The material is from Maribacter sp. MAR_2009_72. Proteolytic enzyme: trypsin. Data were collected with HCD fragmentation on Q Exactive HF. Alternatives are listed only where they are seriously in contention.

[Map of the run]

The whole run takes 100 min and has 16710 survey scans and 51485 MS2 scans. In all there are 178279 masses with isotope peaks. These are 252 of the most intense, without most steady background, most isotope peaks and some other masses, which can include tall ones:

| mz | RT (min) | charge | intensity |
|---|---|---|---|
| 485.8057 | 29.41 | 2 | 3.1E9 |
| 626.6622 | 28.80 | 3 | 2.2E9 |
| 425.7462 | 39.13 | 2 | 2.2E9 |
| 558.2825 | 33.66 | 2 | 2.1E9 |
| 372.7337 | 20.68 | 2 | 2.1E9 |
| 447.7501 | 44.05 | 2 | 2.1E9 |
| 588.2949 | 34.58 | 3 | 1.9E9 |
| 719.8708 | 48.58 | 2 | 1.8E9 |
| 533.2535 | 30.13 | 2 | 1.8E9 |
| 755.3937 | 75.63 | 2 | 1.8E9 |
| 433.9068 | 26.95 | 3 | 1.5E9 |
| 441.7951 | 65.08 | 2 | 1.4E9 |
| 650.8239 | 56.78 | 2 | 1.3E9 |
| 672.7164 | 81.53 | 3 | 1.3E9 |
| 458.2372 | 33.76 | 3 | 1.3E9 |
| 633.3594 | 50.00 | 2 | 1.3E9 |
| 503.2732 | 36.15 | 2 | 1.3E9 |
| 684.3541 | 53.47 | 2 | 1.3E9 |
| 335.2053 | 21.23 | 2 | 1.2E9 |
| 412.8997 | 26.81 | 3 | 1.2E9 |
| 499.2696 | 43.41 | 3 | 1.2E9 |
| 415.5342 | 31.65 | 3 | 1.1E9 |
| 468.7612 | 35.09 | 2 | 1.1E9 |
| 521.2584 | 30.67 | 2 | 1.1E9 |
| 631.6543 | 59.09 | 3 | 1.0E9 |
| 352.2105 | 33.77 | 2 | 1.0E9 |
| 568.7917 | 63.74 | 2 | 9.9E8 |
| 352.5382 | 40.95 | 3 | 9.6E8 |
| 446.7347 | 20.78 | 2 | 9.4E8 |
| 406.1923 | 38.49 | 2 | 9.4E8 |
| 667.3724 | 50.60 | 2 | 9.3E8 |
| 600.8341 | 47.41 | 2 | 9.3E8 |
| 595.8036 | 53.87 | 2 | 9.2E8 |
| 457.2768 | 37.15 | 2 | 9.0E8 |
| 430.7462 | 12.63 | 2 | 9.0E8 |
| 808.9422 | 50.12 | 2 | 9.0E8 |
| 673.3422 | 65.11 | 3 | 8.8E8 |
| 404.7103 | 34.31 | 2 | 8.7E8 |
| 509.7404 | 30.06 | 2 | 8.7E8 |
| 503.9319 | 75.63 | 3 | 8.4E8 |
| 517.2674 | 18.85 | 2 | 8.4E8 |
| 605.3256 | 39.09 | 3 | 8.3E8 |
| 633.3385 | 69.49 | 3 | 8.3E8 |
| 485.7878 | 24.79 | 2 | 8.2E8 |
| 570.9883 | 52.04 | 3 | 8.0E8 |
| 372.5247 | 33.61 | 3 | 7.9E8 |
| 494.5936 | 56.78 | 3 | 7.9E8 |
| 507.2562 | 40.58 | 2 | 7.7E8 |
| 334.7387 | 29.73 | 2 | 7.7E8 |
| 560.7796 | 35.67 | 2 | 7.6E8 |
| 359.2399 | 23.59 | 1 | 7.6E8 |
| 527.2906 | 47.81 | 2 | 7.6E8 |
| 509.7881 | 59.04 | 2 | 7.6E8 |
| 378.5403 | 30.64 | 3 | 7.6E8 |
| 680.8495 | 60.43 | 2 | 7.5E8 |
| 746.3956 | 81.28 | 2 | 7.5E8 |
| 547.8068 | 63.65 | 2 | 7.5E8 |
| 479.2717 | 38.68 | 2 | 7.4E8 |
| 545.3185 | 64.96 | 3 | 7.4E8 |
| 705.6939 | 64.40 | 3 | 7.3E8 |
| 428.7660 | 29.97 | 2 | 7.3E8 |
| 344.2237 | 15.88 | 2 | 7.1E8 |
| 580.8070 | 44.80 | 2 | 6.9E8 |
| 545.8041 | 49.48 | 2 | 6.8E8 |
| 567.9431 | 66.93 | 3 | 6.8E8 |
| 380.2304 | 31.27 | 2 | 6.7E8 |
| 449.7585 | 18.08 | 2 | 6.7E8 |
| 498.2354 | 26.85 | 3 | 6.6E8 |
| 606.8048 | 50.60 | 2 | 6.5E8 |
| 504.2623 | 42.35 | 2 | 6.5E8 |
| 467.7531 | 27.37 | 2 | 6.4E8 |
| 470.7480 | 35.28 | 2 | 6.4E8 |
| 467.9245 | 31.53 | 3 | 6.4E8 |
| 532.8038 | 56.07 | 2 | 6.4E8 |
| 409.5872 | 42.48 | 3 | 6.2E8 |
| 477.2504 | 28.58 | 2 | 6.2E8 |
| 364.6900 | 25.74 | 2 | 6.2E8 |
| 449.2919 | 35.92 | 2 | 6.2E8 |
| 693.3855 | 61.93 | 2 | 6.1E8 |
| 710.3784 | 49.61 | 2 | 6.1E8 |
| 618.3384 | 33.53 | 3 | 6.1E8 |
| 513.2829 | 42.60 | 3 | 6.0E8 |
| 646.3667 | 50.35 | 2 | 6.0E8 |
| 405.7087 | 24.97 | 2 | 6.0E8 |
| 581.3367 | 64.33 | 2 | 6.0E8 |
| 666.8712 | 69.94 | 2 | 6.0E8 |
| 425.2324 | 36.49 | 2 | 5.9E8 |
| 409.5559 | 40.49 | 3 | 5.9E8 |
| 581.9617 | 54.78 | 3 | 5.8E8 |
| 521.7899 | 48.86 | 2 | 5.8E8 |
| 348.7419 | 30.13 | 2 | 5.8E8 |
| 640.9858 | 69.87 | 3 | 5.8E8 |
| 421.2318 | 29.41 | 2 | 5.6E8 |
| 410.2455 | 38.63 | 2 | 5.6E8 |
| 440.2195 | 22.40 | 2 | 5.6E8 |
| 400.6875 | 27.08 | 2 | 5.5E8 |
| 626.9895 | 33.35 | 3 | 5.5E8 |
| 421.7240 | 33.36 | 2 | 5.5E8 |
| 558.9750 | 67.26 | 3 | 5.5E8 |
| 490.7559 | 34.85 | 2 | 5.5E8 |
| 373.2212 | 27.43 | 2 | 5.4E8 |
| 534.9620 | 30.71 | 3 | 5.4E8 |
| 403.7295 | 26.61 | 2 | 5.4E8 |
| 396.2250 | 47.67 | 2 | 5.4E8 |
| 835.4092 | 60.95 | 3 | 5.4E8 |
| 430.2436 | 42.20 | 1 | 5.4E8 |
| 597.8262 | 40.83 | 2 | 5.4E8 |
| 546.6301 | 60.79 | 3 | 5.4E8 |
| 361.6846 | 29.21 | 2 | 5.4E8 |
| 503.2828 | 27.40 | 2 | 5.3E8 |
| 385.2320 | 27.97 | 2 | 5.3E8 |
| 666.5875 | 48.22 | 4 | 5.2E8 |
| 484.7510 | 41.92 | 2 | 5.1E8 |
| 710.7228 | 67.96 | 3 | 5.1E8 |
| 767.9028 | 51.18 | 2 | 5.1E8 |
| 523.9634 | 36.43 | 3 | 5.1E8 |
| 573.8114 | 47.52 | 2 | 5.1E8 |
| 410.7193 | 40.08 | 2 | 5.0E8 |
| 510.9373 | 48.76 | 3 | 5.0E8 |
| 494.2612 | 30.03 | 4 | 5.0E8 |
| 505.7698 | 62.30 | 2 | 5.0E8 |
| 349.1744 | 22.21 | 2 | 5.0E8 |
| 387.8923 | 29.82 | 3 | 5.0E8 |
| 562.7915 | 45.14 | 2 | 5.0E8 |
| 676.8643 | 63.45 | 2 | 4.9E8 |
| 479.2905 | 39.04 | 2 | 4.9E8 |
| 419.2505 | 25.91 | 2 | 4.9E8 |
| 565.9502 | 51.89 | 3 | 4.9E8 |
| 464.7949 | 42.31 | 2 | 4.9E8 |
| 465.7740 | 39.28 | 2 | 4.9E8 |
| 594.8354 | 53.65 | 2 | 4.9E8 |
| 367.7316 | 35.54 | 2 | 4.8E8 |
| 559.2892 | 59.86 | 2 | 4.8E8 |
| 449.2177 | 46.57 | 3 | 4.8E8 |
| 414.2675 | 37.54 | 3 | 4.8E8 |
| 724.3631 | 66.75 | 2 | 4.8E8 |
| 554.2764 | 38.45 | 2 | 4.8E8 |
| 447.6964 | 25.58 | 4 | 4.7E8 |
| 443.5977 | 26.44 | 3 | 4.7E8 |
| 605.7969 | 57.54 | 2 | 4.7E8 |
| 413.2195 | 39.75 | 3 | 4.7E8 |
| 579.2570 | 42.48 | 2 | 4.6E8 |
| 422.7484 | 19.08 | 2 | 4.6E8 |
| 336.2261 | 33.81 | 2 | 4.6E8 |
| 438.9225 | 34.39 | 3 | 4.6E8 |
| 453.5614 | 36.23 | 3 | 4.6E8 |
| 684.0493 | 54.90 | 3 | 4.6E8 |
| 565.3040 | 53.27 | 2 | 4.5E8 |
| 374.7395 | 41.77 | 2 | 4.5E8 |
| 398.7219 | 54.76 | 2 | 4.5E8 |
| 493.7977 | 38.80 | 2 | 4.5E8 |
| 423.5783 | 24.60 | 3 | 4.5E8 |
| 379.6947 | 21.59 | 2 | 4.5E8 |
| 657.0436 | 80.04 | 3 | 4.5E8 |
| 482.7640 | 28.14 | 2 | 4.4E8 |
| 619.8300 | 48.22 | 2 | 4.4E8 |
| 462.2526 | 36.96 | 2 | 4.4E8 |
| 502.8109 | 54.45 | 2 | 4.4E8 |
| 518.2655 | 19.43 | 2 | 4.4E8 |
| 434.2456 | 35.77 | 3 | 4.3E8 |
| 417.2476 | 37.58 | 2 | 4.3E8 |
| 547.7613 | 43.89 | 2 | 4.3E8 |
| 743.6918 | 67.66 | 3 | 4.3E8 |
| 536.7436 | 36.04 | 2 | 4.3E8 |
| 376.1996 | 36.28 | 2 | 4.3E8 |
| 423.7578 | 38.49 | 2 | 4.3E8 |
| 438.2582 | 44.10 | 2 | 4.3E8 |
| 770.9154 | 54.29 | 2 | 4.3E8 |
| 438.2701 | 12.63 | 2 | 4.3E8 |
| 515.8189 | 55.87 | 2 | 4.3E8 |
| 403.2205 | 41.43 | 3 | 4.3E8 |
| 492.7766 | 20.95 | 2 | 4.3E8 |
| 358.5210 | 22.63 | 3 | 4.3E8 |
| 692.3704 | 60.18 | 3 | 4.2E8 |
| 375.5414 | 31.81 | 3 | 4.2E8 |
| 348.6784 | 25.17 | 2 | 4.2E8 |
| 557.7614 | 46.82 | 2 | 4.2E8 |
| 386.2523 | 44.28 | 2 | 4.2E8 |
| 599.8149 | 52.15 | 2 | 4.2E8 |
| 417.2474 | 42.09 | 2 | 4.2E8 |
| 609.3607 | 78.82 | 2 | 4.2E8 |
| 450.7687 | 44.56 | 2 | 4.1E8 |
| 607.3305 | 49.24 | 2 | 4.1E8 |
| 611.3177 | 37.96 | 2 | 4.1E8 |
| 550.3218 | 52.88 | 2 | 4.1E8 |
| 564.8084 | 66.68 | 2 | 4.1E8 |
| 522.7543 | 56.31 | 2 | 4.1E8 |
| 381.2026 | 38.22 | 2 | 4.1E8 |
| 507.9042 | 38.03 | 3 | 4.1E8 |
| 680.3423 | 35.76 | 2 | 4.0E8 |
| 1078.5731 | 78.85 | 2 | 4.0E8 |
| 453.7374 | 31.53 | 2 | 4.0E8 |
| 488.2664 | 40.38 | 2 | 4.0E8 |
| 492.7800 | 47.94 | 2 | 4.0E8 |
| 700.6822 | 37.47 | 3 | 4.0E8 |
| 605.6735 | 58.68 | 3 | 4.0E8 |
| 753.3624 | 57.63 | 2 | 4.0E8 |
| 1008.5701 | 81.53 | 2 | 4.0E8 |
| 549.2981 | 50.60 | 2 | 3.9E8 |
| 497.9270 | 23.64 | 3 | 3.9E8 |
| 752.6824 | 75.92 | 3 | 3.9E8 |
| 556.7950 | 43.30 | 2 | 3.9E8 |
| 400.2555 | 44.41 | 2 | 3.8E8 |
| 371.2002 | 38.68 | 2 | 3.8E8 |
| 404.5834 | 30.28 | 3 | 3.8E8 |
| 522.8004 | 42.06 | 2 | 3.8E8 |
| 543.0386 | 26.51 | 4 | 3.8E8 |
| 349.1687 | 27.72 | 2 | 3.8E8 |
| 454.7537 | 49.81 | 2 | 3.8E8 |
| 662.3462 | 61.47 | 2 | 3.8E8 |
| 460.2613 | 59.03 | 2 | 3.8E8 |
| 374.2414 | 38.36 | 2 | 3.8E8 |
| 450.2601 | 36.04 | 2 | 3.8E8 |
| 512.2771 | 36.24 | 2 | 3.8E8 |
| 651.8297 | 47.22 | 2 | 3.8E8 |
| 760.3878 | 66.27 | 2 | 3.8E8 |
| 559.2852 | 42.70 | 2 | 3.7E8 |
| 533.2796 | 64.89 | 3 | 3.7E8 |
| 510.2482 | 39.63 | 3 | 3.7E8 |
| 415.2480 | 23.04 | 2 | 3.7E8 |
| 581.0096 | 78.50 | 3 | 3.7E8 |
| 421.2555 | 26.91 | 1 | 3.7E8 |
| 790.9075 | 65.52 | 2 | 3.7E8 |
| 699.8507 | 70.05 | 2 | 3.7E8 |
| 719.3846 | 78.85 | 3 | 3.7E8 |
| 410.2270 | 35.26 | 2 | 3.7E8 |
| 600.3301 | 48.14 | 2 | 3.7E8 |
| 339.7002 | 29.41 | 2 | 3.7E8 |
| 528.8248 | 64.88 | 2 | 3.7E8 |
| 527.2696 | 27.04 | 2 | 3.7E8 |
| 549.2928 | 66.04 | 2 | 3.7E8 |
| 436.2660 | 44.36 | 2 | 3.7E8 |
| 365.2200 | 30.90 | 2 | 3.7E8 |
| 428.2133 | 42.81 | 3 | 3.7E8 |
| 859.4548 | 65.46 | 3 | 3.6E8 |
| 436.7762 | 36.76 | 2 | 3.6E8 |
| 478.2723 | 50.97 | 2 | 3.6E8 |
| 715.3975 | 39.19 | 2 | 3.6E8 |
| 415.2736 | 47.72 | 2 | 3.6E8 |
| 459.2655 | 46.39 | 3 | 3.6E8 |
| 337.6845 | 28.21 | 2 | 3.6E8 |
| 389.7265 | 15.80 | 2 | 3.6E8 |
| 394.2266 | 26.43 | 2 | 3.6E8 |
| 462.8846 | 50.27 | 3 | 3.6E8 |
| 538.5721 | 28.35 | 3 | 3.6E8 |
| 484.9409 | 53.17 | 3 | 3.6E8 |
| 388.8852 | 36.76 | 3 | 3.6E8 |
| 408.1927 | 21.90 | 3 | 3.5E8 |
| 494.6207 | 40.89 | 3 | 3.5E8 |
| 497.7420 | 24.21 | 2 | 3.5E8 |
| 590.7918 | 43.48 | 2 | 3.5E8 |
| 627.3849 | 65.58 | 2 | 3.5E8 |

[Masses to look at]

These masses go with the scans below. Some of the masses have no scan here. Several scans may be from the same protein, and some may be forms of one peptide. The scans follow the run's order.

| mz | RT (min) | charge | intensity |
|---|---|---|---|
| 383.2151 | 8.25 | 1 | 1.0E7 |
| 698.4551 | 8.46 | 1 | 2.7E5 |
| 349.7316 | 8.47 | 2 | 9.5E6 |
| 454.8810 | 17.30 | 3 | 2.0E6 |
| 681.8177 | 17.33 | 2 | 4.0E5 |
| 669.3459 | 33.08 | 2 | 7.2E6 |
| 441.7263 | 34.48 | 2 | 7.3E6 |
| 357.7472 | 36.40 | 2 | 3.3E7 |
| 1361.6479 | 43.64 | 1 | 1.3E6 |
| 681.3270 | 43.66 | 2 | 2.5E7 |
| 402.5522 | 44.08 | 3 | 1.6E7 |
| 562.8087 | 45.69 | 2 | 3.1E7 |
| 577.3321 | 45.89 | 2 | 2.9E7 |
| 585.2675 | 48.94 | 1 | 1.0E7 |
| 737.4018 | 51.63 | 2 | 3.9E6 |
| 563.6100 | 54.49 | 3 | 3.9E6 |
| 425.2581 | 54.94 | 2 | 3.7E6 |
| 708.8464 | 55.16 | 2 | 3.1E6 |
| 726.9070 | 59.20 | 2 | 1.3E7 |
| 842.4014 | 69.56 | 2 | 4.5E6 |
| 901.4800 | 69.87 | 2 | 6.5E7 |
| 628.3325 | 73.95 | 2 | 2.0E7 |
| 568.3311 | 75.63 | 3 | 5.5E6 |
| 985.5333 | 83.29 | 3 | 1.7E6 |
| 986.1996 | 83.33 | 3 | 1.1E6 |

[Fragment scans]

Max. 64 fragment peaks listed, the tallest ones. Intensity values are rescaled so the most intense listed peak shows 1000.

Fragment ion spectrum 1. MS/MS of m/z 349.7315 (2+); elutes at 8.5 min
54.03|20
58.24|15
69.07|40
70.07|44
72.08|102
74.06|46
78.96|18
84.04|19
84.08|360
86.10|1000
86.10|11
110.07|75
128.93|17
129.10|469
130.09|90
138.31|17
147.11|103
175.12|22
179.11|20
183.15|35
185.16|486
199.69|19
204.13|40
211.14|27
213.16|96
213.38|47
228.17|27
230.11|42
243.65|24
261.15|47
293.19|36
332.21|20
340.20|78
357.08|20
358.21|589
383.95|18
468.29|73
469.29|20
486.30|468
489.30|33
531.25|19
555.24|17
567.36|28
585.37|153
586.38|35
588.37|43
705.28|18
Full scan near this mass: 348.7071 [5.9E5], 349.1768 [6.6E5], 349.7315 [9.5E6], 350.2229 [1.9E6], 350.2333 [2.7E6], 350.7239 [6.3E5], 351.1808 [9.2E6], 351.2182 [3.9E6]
Potential peptides:
- IVKPGGK, 0.99
Assignments: [(70.07, "immonium P"), (72.08, "immonium V"), (84.08, "immonium K-17"), (86.10, "immonium L/I"), (129.10, "y1-18"), (130.09, "y1-17"), (147.11, "y1"), (185.16, "a2"), (204.13, "y2"), (211.14, "b4-17^2"), (213.16, "b2"), (228.17, "int(VK)"), (243.65, "y5^2"), (261.15, "y3"), (293.19, "y6^2"), (340.20, "y4-18"), (358.21, "y4"), (486.30, "y5"), (585.37, "y6")]

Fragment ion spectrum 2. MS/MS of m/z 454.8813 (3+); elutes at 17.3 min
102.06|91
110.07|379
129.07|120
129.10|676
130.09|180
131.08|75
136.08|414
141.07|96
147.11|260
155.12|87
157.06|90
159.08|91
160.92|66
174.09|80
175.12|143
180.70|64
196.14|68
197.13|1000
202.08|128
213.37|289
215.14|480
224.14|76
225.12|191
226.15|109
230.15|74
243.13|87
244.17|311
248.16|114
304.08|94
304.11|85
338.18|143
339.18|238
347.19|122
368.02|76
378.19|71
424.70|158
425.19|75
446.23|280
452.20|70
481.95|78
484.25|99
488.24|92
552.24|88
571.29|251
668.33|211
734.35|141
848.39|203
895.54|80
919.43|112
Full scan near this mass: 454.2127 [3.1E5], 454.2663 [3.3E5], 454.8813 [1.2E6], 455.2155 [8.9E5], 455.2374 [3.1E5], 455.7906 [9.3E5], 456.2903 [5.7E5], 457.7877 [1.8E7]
Potential peptides:
- ELNSANYSHAEK, 0.99
Assignments: [(102.06, "a1"), (110.07, "immonium H"), (129.10, "y1-18"), (130.09, "y1-17"), (136.08, "immonium Y"), (147.11, "y1"), (215.14, "a2"), (225.12, "b2-18"), (243.13, "b2"), (347.19, "y3"), (424.70, "y7^2"), (484.25, "y4"), (552.24, "y10-17^2"), (571.29, "y5"), (734.35, "y6"), (848.39, "y7"), (919.43, "y8")]

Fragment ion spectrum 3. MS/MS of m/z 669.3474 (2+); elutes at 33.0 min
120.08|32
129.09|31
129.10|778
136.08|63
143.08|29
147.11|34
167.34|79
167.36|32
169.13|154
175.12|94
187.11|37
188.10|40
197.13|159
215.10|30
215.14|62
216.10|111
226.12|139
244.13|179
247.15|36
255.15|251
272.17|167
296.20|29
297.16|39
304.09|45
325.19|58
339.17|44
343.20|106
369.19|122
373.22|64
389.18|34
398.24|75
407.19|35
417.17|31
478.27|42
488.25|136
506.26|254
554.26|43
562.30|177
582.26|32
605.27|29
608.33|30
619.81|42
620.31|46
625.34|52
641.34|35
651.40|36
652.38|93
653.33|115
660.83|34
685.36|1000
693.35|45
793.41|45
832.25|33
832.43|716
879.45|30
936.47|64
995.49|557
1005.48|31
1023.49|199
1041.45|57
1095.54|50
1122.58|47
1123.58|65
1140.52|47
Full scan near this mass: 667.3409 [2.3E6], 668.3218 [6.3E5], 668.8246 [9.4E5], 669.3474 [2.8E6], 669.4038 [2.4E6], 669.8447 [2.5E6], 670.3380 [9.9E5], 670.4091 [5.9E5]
Potential peptides:
- VDKYFPNTPTR, 0.95
Assignments: [(120.08, "immonium F"), (136.08, "immonium Y"), (175.12, "y1"), (187.11, "a2"), (188.10, "int(NT-28)"), (215.10, "b2"), (216.10, "int(NT)"), (244.13, "int(DK)"), (325.19, "b3-18"), (343.20, "b3"), (373.22, "y3"), (407.19, "int(DKY)"), (478.27, "a4"), (488.25, "b4-18"), (506.26, "b4"), (554.26, "int(DKYF)"), (562.30, "y9^2"), (619.81, "y10^2"), (620.31, "y10^2 M+1"), (625.34, "a5"), (653.33, "b5"), (660.83, "parent-17^2"), (685.36, "y6"), (832.43, "y7"), (995.49, "y8"), (1123.58, "y9")]

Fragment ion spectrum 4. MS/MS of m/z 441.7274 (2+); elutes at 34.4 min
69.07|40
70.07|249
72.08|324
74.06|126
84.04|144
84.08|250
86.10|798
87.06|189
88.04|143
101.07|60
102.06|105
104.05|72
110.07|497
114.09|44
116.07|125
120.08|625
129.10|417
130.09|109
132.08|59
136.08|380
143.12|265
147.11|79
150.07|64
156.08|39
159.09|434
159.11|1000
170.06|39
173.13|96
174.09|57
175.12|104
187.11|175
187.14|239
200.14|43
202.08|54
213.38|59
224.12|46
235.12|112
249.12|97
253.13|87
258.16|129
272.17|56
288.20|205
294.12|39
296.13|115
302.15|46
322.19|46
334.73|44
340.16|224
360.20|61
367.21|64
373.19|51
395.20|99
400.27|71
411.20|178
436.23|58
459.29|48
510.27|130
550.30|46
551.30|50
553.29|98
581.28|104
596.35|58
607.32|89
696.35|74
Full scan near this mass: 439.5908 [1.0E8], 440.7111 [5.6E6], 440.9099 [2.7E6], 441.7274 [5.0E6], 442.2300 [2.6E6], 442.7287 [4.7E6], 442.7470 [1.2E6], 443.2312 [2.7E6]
Potential peptides:
- SVWVSAHP, 0.98
Assignments: [(70.07, "immonium P"), (72.08, "immonium V"), (110.07, "immonium H"), (116.07, "y1"), (159.09, "immonium W"), (159.11, "a2"), (187.11, "b2"), (235.12, "y2-18"), (253.13, "y2"), (296.13, "int(SAH)"), (373.19, "b3"), (395.20, "int(VSAH)"), (411.20, "y4"), (510.27, "y5"), (696.35, "y6")]

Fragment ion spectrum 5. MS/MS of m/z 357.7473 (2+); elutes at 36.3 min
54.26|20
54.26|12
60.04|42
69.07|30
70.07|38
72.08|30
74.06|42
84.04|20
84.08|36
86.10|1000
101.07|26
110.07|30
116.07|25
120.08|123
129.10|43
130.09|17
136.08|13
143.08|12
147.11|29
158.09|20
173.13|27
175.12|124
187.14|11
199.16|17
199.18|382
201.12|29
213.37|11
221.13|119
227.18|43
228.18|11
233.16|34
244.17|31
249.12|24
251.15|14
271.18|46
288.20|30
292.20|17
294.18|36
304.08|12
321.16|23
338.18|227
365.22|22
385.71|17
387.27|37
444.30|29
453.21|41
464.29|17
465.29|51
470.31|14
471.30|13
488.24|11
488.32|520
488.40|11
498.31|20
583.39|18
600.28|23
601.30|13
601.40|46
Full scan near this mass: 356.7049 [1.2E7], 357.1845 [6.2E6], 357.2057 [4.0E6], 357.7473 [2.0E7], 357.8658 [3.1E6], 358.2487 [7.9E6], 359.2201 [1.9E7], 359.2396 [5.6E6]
Potential peptides: no reliable match

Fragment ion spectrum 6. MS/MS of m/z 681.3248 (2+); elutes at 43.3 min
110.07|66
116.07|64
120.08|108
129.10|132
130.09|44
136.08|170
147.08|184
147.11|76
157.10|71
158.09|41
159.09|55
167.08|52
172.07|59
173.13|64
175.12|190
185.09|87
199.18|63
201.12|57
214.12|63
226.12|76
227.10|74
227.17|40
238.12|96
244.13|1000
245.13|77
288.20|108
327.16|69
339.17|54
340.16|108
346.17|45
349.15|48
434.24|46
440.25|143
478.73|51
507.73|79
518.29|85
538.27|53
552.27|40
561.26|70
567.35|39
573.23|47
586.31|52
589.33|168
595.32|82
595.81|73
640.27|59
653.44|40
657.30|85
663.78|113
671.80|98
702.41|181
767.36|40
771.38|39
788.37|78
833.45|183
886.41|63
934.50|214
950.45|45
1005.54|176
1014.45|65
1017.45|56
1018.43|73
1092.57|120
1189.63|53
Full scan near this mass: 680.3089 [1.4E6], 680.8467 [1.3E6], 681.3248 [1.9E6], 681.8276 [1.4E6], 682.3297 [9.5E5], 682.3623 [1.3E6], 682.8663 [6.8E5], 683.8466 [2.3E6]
Potential peptides:
- ALGGYPQNPGYPQ, 0.90
Assignments: [(136.08, "immonium Y"), (147.08, "y1"), (226.12, "y2-18"), (227.10, "y2-17"), (244.13, "y2"), (340.16, "int(PQN)"), (561.26, "y5"), (657.30, "int(PQNPGY)")]

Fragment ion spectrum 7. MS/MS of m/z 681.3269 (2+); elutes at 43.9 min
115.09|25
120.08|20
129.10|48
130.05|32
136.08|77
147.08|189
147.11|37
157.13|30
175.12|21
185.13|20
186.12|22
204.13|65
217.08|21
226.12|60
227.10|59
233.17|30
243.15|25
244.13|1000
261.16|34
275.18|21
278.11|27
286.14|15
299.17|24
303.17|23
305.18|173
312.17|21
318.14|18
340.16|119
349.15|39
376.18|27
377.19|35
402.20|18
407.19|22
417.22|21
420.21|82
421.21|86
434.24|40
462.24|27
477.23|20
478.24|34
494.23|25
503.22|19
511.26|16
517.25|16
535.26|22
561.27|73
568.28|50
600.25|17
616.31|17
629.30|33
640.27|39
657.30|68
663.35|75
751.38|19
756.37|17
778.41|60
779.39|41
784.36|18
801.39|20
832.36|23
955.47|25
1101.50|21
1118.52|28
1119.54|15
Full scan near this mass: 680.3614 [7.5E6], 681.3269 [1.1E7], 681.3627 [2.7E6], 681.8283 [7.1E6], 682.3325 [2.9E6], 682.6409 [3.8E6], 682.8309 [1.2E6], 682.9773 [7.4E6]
Same precursor as scan 6. Shared peaks include that scan's y1, y2 and y5.
Potential peptides:
- ALGGYPQNPGYPQ, 0.99
Assignments: [(130.05, "y1-17"), (136.08, "immonium Y"), (147.08, "y1"), (157.13, "a2"), (185.13, "b2"), (226.12, "y2-18"), (227.10, "y2-17"), (244.13, "y2"), (278.11, "int(GGY)"), (299.17, "b4"), (318.14, "int(GYP)"), (340.16, "int(PQN)"), (407.19, "y3"), (434.24, "a5"), (462.24, "b5"), (494.23, "int(PQNPG)"), (503.22, "int(YPQN)"), (561.27, "y5"), (657.30, "int(PQNPGY)"), (784.36, "b8-17"), (801.39, "b8"), (955.47, "b10"), (1101.50, "b11-17"), (1118.52, "b11")]

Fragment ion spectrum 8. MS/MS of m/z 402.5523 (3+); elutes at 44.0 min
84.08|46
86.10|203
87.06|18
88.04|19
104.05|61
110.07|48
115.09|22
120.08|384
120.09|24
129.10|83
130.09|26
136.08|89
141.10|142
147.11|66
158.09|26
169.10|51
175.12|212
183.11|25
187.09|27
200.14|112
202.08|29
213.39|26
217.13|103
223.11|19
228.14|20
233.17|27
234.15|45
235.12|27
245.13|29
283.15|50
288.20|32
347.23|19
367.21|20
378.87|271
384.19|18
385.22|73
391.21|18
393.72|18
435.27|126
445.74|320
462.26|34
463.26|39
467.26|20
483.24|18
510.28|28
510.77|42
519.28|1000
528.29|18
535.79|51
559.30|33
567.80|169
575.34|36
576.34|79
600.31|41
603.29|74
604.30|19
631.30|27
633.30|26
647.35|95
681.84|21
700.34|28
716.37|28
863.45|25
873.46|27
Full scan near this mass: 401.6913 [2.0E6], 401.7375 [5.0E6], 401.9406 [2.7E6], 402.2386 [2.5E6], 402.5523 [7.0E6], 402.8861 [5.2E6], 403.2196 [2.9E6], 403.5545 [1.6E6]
Potential peptides:
- APFSRPDLFR, 0.99
Assignments: [(86.10, "immonium L/I"), (88.04, "immonium D"), (120.08, "immonium F"), (141.10, "a2"), (158.09, "y1-17"), (169.10, "b2"), (175.12, "y1"), (217.13, "int(PF-28)"), (245.13, "int(PF)"), (378.87, "y9^3"), (435.27, "y3"), (445.74, "y7^2"), (510.28, "y8-18^2"), (519.28, "y8^2"), (559.30, "b5"), (567.80, "y9^2"), (647.35, "y5"), (700.34, "int(PFSRPD)"), (873.46, "y7-17")]

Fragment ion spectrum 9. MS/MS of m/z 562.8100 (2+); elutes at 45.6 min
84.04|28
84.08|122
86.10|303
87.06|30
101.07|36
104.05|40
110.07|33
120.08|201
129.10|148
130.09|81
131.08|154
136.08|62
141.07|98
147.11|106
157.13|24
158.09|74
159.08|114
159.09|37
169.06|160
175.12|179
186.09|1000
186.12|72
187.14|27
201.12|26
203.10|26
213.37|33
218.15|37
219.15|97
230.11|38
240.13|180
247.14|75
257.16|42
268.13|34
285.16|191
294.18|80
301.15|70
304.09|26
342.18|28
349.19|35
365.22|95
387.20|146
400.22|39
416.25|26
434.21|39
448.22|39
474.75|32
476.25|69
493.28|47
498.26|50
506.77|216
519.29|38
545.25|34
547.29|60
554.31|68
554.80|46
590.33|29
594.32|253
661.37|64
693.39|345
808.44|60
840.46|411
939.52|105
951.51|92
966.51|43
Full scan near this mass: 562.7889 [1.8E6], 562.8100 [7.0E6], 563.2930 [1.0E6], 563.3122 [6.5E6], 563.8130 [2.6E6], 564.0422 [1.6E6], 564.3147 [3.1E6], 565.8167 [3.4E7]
Potential peptides:
- ANVFVTQAFK, 0.99
Assignments: [(84.04, "immonium Q-17"), (84.08, "immonium K-17"), (87.06, "immonium N"), (101.07, "immonium Q"), (120.08, "immonium F"), (129.10, "y1-18"), (130.09, "y1-17"), (147.11, "y1"), (158.09, "a2"), (169.06, "b2-17"), (186.09, "b2"), (201.12, "int(VT)"), (219.15, "int(VF-28)"), (230.11, "int(TQ)"), (247.14, "int(VF)"), (257.16, "a3"), (268.13, "b3-17"), (285.16, "b3"), (294.18, "y2"), (301.15, "int(TQA)"), (365.22, "y3"), (400.22, "int(VTQA)"), (448.22, "int(TQAF)"), (476.25, "y4-17"), (493.28, "y4"), (594.32, "y5"), (693.39, "y6"), (840.46, "y7"), (939.52, "y8")]
Further peaks fit a co-eluting peptide: SAGTFAQLMAK/2 at m/z 562.79, with b2 159.08, y2 218.15, y3 349.19, y5 590.33, y6 661.37, y7 808.44, y9 966.51

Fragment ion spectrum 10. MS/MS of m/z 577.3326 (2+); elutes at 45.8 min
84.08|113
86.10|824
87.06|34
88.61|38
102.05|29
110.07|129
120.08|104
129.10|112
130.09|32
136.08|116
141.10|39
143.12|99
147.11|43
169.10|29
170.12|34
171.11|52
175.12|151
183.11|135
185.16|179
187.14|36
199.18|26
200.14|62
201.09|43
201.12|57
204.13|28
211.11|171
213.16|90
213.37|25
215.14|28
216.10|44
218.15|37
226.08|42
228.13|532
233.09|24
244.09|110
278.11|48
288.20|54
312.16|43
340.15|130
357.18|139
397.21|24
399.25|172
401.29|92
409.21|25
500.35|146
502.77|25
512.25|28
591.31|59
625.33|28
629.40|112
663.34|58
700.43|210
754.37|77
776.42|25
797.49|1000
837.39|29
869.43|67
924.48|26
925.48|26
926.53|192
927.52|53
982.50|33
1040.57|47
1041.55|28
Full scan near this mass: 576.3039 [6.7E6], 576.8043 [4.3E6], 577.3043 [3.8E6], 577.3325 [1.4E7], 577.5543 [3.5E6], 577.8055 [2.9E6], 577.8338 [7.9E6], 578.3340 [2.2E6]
Potential peptides:
- LNEPAEVILR, 0.99
Assignments: [(86.10, "immonium L/I"), (87.06, "immonium N"), (102.05, "immonium E"), (141.10, "int(PA-28)"), (169.10, "int(PA)"), (175.12, "y1"), (185.16, "int(VI-28)"), (200.14, "a2"), (201.09, "int(AE)"), (211.11, "b2-17"), (213.16, "int(VI)"), (216.10, "int(NE-28)"), (226.08, "int(NE-18)"), (228.13, "b2"), (244.09, "int(NE)"), (288.20, "y2"), (340.15, "b3-17"), (357.18, "b3"), (397.21, "int(PAEV)"), (399.25, "y7^2"), (401.29, "y3"), (500.35, "y4"), (629.40, "y5"), (700.43, "y6"), (797.49, "y7"), (926.53, "y8"), (1040.57, "y9")]

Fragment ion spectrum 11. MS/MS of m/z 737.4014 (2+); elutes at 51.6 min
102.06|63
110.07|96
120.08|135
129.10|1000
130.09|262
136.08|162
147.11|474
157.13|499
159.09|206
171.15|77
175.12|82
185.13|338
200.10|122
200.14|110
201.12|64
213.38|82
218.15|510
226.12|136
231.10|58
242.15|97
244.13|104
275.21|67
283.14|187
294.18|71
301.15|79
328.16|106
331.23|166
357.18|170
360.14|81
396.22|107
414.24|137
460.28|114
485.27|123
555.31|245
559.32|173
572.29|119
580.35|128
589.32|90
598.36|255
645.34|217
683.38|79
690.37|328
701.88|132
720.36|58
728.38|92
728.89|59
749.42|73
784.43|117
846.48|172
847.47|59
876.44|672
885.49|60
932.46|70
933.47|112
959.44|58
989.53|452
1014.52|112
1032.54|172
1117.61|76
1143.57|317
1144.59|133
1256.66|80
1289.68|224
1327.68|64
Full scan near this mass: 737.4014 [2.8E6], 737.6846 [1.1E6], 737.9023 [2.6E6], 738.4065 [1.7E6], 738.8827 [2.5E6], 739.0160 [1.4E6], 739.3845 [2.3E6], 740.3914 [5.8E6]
Potential peptides:
- ALGDKLWTEEIAK, 0.70
- ALGDKLWTEELAK, 0.25
I/L variants: identical fragment masses.
Assignments, taking the likeliest candidate: [(102.06, "immonium E"), (129.10, "y1-18"), (130.09, "y1-17"), (147.11, "y1"), (157.13, "a2"), (159.09, "immonium W"), (185.13, "b2"), (200.14, "y2-18"), (201.12, "y2-17"), (218.15, "y2"), (231.10, "int(TE)"), (242.15, "b3"), (244.13, "int(DK)"), (301.15, "int(GDK)"), (331.23, "y3"), (357.18, "b4"), (360.14, "int(TEE)"), (414.24, "int(LGDK)"), (460.28, "y4"), (485.27, "b5"), (559.32, "y9^2"), (572.29, "b10^2"), (580.35, "b6-18"), (589.32, "y5"), (598.36, "b6"), (645.34, "y11^2"), (690.37, "y6"), (701.88, "y12^2"), (728.89, "parent-17^2"), (784.43, "b7"), (876.44, "y7"), (885.49, "b8"), (989.53, "y8"), (1014.52, "b9"), (1117.61, "y9"), (1143.57, "b10"), (1256.66, "b11"), (1289.68, "y11"), (1327.68, "b12")]

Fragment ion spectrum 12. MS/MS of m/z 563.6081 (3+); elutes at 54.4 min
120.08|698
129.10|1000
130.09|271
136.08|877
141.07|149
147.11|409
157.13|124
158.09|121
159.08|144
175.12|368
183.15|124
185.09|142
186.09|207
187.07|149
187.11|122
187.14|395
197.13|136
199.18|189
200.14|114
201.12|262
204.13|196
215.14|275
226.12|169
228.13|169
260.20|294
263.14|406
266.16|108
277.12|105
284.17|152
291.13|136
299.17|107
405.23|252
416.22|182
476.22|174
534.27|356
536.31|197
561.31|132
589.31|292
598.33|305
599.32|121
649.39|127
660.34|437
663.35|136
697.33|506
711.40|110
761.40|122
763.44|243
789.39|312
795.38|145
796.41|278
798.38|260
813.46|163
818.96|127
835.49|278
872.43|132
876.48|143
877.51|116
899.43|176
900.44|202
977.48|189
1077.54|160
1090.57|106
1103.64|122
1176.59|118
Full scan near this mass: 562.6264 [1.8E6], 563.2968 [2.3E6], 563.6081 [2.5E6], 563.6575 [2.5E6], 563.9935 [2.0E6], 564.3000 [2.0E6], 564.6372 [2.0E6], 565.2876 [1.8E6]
Potential peptides:
- DRGFIAETTYEMVR as its M+1 isotope, 0.99
Assignments: [(120.08, "immonium F"), (136.08, "immonium Y"), (158.09, "y1-17"), (175.12, "y1"), (405.23, "y3"), (476.22, "b4"), (534.27, "y4"), (561.31, "a5"), (589.31, "b5"), (660.34, "b6"), (697.33, "y5"), (761.40, "a7"), (789.39, "b7"), (798.38, "y6"), (872.43, "b8-18"), (899.43, "y7")]

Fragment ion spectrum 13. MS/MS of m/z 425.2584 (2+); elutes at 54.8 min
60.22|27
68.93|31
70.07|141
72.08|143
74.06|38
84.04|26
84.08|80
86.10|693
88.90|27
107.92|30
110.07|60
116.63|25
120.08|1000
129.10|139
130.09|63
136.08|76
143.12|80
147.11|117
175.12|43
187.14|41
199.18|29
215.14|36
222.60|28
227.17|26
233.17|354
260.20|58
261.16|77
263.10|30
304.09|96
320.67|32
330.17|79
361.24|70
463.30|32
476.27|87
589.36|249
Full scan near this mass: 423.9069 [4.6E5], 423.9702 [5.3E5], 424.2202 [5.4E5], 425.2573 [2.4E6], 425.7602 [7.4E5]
Potential peptides:
- FLIDTLK, 0.98
Assignments: [(74.06, "immonium T"), (84.08, "immonium K-17"), (86.10, "immonium L/I"), (120.08, "immonium F"), (129.10, "y1-18"), (130.09, "y1-17"), (147.11, "y1"), (227.17, "int(LI)"), (233.17, "a2"), (260.20, "y2"), (261.16, "b2"), (330.17, "int(IDT)"), (361.24, "y3"), (476.27, "y4"), (589.36, "y5")]

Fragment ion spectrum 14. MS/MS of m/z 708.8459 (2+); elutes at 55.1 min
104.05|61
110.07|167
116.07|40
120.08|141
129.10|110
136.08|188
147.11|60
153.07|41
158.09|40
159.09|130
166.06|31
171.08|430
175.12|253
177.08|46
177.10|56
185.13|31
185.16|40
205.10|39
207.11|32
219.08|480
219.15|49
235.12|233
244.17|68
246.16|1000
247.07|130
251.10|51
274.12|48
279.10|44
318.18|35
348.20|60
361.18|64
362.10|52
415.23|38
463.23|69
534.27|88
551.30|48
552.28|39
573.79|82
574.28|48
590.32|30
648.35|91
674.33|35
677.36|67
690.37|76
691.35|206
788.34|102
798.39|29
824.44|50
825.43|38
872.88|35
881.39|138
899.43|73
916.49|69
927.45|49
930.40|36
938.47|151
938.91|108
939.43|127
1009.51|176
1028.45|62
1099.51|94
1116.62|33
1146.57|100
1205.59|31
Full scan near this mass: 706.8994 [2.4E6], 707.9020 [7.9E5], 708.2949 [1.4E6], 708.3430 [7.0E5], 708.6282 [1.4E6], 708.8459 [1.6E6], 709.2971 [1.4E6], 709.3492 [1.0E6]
Potential peptides:
- GFIAETTYEMVR, 0.99
Assignments: [(104.05, "immonium M"), (120.08, "immonium F"), (136.08, "immonium Y"), (158.09, "y1-17"), (175.12, "y1"), (177.10, "a2"), (205.10, "b2"), (318.18, "b3"), (534.27, "y4"), (798.39, "y6"), (899.43, "y7"), (1028.45, "y8"), (1099.51, "y9")]

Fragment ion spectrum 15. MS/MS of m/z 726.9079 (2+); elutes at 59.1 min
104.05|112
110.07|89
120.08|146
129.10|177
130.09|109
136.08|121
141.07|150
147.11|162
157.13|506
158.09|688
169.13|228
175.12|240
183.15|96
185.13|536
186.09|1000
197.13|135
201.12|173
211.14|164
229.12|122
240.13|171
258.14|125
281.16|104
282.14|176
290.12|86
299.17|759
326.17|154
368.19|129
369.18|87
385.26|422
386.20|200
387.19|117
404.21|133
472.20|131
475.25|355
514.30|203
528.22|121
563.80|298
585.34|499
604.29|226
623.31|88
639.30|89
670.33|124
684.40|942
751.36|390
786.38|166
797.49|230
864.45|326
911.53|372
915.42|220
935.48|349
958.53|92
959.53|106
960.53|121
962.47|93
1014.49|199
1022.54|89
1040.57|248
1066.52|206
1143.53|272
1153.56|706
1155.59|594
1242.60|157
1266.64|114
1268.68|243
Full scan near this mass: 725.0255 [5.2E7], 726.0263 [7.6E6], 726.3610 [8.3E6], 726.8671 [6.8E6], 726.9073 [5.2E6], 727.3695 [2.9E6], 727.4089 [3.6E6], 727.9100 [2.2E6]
Potential peptides:
- ALLDENIVAEPIR, 0.99
Assignments: [(157.13, "a2"), (158.09, "y1-17"), (175.12, "y1"), (185.13, "b2"), (385.26, "y3"), (472.20, "int(LDEN)"), (514.30, "y4"), (585.34, "y5"), (639.30, "b6-17"), (684.40, "y6"), (797.49, "y7"), (911.53, "y8"), (1040.57, "y9"), (1155.59, "y10"), (1268.68, "y11")]
Further peaks fit a co-eluting peptide: NAISMAIFEAQEK/2 at m/z 726.36, with y1 147.11, b2 186.09, b3 299.17, b4 386.20, y3 404.21, y4 475.25, y5 604.29, y6 751.36, y7 864.45, y8 935.48, y9 1066.52, y10 1153.56, y11 1266.64

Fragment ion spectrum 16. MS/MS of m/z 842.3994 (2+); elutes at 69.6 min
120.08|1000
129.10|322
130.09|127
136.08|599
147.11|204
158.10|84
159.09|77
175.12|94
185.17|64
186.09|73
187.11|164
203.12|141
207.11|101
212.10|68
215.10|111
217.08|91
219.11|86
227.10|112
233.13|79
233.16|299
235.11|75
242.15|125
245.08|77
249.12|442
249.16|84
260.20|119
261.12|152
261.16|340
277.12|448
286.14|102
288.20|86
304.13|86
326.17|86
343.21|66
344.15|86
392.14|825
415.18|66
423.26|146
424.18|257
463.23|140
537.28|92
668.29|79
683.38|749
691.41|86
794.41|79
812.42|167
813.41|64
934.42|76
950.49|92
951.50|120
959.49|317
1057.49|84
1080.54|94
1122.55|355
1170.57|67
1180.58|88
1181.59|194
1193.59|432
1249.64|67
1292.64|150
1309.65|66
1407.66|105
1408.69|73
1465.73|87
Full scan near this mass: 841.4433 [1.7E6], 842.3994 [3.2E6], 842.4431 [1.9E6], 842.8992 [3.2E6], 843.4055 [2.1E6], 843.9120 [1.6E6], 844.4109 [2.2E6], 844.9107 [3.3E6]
Potential peptides:
- FEDVAYFEPYYLK, 0.99
Assignments: [(120.08, "immonium F"), (129.10, "y1-18"), (130.09, "y1-17"), (136.08, "immonium Y"), (147.11, "y1"), (187.11, "int(DV-28)"), (207.11, "int(AY-28)"), (215.10, "int(DV)"), (217.08, "int(ED-28)"), (227.10, "int(EP)"), (233.13, "int(PY-28)"), (235.11, "int(AY)"), (245.08, "int(ED)"), (249.12, "a2"), (260.20, "y2"), (261.12, "int(PY)"), (277.12, "b2"), (286.14, "int(DVA)"), (392.14, "b3"), (415.18, "int(EDVA)"), (423.26, "y3"), (424.18, "int(PYY)"), (683.38, "y5"), (794.41, "y6-18"), (812.42, "y6"), (959.49, "y7"), (1122.55, "y8"), (1193.59, "y9"), (1292.64, "y10"), (1407.66, "y11")]

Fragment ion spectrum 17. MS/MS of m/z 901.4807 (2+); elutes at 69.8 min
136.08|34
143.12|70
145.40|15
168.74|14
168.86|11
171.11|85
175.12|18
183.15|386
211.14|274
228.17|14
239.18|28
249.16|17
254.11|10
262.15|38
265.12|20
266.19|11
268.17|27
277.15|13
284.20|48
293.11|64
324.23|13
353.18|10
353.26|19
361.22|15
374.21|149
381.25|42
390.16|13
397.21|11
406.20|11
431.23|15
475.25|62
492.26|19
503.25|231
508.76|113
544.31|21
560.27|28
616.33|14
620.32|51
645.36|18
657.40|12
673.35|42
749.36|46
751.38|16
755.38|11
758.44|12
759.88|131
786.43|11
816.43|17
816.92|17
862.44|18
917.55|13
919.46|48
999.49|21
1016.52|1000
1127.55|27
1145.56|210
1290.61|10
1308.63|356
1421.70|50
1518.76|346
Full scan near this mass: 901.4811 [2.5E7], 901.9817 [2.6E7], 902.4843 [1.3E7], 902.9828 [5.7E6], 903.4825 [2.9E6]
Potential peptides:
- GIIPIYEPGLE[+14.0157]AM[+15.9949]VNR, 0.85
Assignments: [(136.08, "immonium Y"), (143.12, "a2"), (171.11, "b2"), (175.12, "y1"), (183.15, "int(IP-28)"), (211.14, "int(IP)"), (249.16, "int(IY-28)"), (265.12, "int(YE-28)"), (266.19, "b3-18"), (268.17, "int(PGL)"), (277.15, "int(IY)"), (284.20, "b3"), (293.11, "int(YE)"), (324.23, "int(IIP)"), (353.26, "a4"), (374.21, "int(PIY)"), (381.25, "b4"), (390.16, "int(YEP)"), (397.21, "int(EPGL)"), (406.20, "int(IYE)"), (503.25, "int(PIYE)"), (508.76, "y9^2"), (657.40, "b6"), (749.36, "y6"), (758.44, "a7"), (759.88, "y13^2"), (786.43, "b7"), (816.43, "y14^2"), (862.44, "y7"), (919.46, "y8"), (999.49, "y9-17"), (1016.52, "y9"), (1127.55, "y10-18"), (1145.56, "y10"), (1290.61, "y11-18"), (1308.63, "y11"), (1421.70, "y12"), (1518.76, "y13")]

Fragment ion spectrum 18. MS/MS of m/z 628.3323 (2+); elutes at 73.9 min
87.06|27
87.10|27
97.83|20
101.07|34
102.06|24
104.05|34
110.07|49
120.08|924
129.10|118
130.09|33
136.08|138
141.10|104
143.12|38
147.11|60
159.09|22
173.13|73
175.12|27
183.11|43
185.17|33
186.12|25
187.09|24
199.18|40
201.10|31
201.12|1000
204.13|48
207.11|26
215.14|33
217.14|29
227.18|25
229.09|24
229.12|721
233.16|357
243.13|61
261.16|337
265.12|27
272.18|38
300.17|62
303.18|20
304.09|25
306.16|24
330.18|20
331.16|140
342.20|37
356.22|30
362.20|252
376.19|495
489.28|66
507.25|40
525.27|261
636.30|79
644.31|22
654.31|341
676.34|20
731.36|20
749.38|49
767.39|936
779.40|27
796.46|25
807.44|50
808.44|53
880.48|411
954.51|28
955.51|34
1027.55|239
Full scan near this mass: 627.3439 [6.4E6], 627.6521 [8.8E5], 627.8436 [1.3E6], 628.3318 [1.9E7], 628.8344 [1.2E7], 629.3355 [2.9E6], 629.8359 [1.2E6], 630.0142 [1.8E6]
Potential peptides:
- DLFILEYTGGK, 0.99
Assignments: [(102.06, "immonium E"), (120.08, "immonium F"), (129.10, "y1-18"), (130.09, "y1-17"), (136.08, "immonium Y"), (147.11, "y1"), (186.12, "y2-18"), (199.18, "int(IL-28)"), (201.12, "a2"), (204.13, "y2"), (215.14, "int(LE-28)"), (227.18, "int(IL)"), (229.12, "b2"), (243.13, "int(LE)"), (261.16, "y3"), (265.12, "int(YT)"), (356.22, "int(ILE)"), (362.20, "y4"), (376.19, "b3"), (507.25, "y5-18"), (525.27, "y5"), (636.30, "y6-18"), (654.31, "y6"), (749.38, "y7-18"), (767.39, "y7"), (880.48, "y8"), (1027.55, "y9")]

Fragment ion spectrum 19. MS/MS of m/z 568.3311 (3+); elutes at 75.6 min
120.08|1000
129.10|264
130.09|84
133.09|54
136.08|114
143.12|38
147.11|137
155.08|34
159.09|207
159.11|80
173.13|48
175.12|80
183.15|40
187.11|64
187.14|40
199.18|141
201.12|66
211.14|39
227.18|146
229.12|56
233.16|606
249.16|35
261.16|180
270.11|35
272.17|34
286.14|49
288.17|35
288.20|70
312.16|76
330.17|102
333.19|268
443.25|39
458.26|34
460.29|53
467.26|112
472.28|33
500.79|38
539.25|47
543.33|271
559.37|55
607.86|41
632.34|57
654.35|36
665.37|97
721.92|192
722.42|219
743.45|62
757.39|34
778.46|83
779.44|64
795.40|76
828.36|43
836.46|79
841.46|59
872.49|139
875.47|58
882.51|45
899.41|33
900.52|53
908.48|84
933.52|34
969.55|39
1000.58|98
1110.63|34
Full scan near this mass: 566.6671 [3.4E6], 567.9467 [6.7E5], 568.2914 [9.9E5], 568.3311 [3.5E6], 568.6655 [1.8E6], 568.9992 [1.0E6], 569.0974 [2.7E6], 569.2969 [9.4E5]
Potential peptides:
- FLIDTLKETVPIWK, 0.99
Assignments: [(120.08, "immonium F"), (129.10, "y1-18"), (130.09, "y1-17"), (147.11, "y1"), (159.09, "immonium W"), (173.13, "int(TV-28)"), (183.15, "int(PI-28)"), (199.18, "int(LI-28)"), (201.12, "int(TV)"), (211.14, "int(PI)"), (227.18, "int(LI)"), (229.12, "int(ID)"), (233.16, "a2"), (261.16, "b2"), (272.17, "y4^2"), (312.16, "int(IDT-18)"), (330.17, "int(IDT)"), (333.19, "y2"), (443.25, "int(LIDT)"), (458.26, "int(DTLK)"), (500.79, "y8^2"), (543.33, "y4"), (607.86, "y10^2"), (665.37, "y11^2"), (721.92, "y12^2"), (722.42, "y12^2 M+1"), (743.45, "y6"), (778.46, "y13^2"), (872.49, "y7"), (1000.58, "y8")]

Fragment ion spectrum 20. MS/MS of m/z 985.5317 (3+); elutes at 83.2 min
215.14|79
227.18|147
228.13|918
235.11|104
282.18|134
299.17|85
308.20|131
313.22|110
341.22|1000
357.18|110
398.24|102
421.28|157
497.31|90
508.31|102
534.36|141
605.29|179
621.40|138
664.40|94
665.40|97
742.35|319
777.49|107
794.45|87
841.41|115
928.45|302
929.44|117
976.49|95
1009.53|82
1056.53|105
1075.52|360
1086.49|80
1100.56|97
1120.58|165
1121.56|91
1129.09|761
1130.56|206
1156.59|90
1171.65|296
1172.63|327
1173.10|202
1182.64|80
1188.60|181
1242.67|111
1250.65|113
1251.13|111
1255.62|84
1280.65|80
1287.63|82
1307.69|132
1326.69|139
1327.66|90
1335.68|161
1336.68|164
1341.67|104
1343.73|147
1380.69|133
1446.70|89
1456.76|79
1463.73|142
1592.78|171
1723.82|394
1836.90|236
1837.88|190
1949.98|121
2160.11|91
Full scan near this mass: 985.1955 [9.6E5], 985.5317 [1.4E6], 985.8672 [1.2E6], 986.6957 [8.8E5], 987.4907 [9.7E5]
Potential peptides:
- NLILGVSPPILIMEQFIFSVHNQSEK as its M+1 isotope, 0.99
Assignments: [(227.18, "int(LI)"), (228.13, "b2"), (235.11, "int(FS)"), (308.20, "int(PPI)"), (313.22, "a3"), (341.22, "b3"), (421.28, "int(PPIL)"), (534.36, "int(PPILI)"), (605.29, "y5"), (742.35, "y6"), (841.41, "y7"), (928.45, "y8"), (1075.52, "y9"), (1120.58, "y19-17^2"), (1129.09, "y19^2"), (1188.60, "y10"), (1250.65, "y22^2"), (1335.68, "y11"), (1336.68, "y11 M+1"), (1446.70, "y12-17"), (1463.73, "y12"), (1592.78, "y13"), (1723.82, "y14"), (1836.90, "y15"), (1949.98, "y16"), (2160.11, "y18")]

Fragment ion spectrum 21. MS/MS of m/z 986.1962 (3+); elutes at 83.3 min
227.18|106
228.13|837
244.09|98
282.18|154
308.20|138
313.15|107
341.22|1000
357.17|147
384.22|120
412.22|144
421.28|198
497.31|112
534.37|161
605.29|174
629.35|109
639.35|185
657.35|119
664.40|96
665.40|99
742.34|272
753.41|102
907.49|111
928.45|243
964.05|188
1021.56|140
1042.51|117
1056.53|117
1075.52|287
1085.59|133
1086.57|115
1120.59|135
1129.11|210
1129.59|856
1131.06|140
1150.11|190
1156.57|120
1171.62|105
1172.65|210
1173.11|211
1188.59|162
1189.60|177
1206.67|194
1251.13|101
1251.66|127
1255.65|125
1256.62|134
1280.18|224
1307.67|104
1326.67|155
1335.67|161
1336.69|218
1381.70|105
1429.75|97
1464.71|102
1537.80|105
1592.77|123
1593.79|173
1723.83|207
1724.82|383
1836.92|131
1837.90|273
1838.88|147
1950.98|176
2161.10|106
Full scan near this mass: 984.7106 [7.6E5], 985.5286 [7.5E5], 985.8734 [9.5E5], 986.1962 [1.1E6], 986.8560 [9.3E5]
Potential peptides:
- NLILGVSPPILIMEQ[+0.9840]FIFSVHNQSEK as its M+2 isotope, 0.90
Assignments: [(227.18, "int(LI)"), (228.13, "b2"), (308.20, "int(PPI)"), (341.22, "b3"), (421.28, "int(PPIL)"), (534.37, "int(PPILI)"), (605.29, "y5"), (742.34, "y6"), (928.45, "y8"), (1075.52, "y9"), (1120.59, "y19-18^2"), (1129.59, "y19^2"), (1173.11, "y20^2"), (1188.59, "y10"), (1189.60, "y10 M+1"), (1251.13, "y22^2"), (1307.67, "y23^2"), (1335.67, "y11"), (1464.71, "y12"), (1724.82, "y14"), (1837.90, "y15"), (1950.98, "y16"), (2161.10, "y18")]

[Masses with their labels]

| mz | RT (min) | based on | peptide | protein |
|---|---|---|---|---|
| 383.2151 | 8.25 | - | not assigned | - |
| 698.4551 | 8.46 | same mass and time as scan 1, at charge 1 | IVKPGGK | 16S rRNA (Cytosine967-C5)-methyltransferase (A0ABY0U8H4) |
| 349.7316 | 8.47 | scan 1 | IVKPGGK | 16S rRNA (Cytosine967-C5)-methyltransferase (A0ABY0U8H4) |
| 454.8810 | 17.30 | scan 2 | ELNSANYSHAEK | tRNA threonylcarbamoyladenosine biosynthesis protein TsaB (A0ABY0USC5) |
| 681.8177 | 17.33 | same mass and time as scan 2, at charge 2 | ELNSANYSHAEK | tRNA threonylcarbamoyladenosine biosynthesis protein TsaB (A0ABY0USC5) |
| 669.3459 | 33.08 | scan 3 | VDKYFPNTPTR | - |
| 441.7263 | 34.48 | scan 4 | SVWVSAHP | Molybdopterin synthase catalytic subunit (A0ABY0UJM2) |
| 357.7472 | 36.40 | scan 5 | not assigned | - |
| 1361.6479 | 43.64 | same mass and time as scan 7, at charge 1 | ALGGYPQNPGYPQ | - |
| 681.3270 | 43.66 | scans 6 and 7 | ALGGYPQNPGYPQ | - |
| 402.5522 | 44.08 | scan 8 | APFSRPDLFR | 16S rRNA (Cytosine967-C5)-methyltransferase (A0ABY0U8H4) |
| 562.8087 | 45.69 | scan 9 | ANVFVTQAFK | 16S rRNA (Cytosine967-C5)-methyltransferase (A0ABY0U8H4) |
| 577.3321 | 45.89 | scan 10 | LNEPAEVILR | 16S rRNA (Cytosine967-C5)-methyltransferase (A0ABY0U8H4) |
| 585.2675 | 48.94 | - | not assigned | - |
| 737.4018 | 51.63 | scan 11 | ALGDKLWTEEIAK (I or L uncertain) | 16S rRNA (Cytosine967-C5)-methyltransferase (A0ABY0U8H4) |
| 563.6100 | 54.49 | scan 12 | DRGFIAETTYEMVR as its M+1 isotope | 16S rRNA (Cytosine967-C5)-methyltransferase (A0ABY0U8H4) |
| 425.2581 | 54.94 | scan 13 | FLIDTLK | Molybdopterin synthase catalytic subunit (A0ABY0UJM2) |
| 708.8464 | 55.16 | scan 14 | GFIAETTYEMVR | 16S rRNA (Cytosine967-C5)-methyltransferase (A0ABY0U8H4) |
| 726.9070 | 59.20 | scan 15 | ALLDENIVAEPIR | 16S rRNA (Cytosine967-C5)-methyltransferase (A0ABY0U8H4) |
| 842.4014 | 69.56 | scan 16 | FEDVAYFEPYYLK | tRNA threonylcarbamoyladenosine biosynthesis protein TsaB (A0ABY0USC5) |
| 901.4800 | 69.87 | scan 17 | GIIPIYEPGLE[+14.0157]AM[+15.9949]VNR | - |
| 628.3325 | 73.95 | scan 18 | DLFILEYTGGK | Dihydroorotase (A0A223V0B0) |
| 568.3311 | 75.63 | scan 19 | FLIDTLKETVPIWK | Molybdopterin synthase catalytic subunit (A0ABY0UJM2) |
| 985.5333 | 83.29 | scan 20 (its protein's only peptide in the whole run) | NLILGVSPPILIMEQFIFSVHNQSEK as its M+1 isotope | Sensory transduction regulator (A0A1H4S9A0) (rests on one peptide) |
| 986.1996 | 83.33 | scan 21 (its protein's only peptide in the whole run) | NLILGVSPPILIMEQ[+0.9840]FIFSVHNQSEK as its M+2 isotope | Sensory transduction regulator (A0A1H4S9A0) (rests on one peptide) |

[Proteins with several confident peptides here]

- Scans 1, 8, 9, 10, 11, 12, 14 and 15: 8 peptides of 16S rRNA (Cytosine967-C5)-methyltransferase (SAMN05192545_1039, A0ABY0U8H4, Maribacter dokdonensis). These scans cover residues 43-56, 69-78, 133-155, 169-181, 193-202 and 342-348 of its 404 residues.
- Scans 2 and 16: 2 peptides of tRNA threonylcarbamoyladenosine biosynthesis protein TsaB (SAMN05192545_2768, A0ABY0USC5, Maribacter dokdonensis). These scans cover residues 29-40 and 203-215 of its 226 residues.
- Scans 4, 13 and 19: 3 peptides of Molybdopterin synthase catalytic subunit (SAMN05192545_2045, A0ABY0UJM2, Maribacter dokdonensis). These scans cover residues 110-123 and 131-138 of its 138 residues.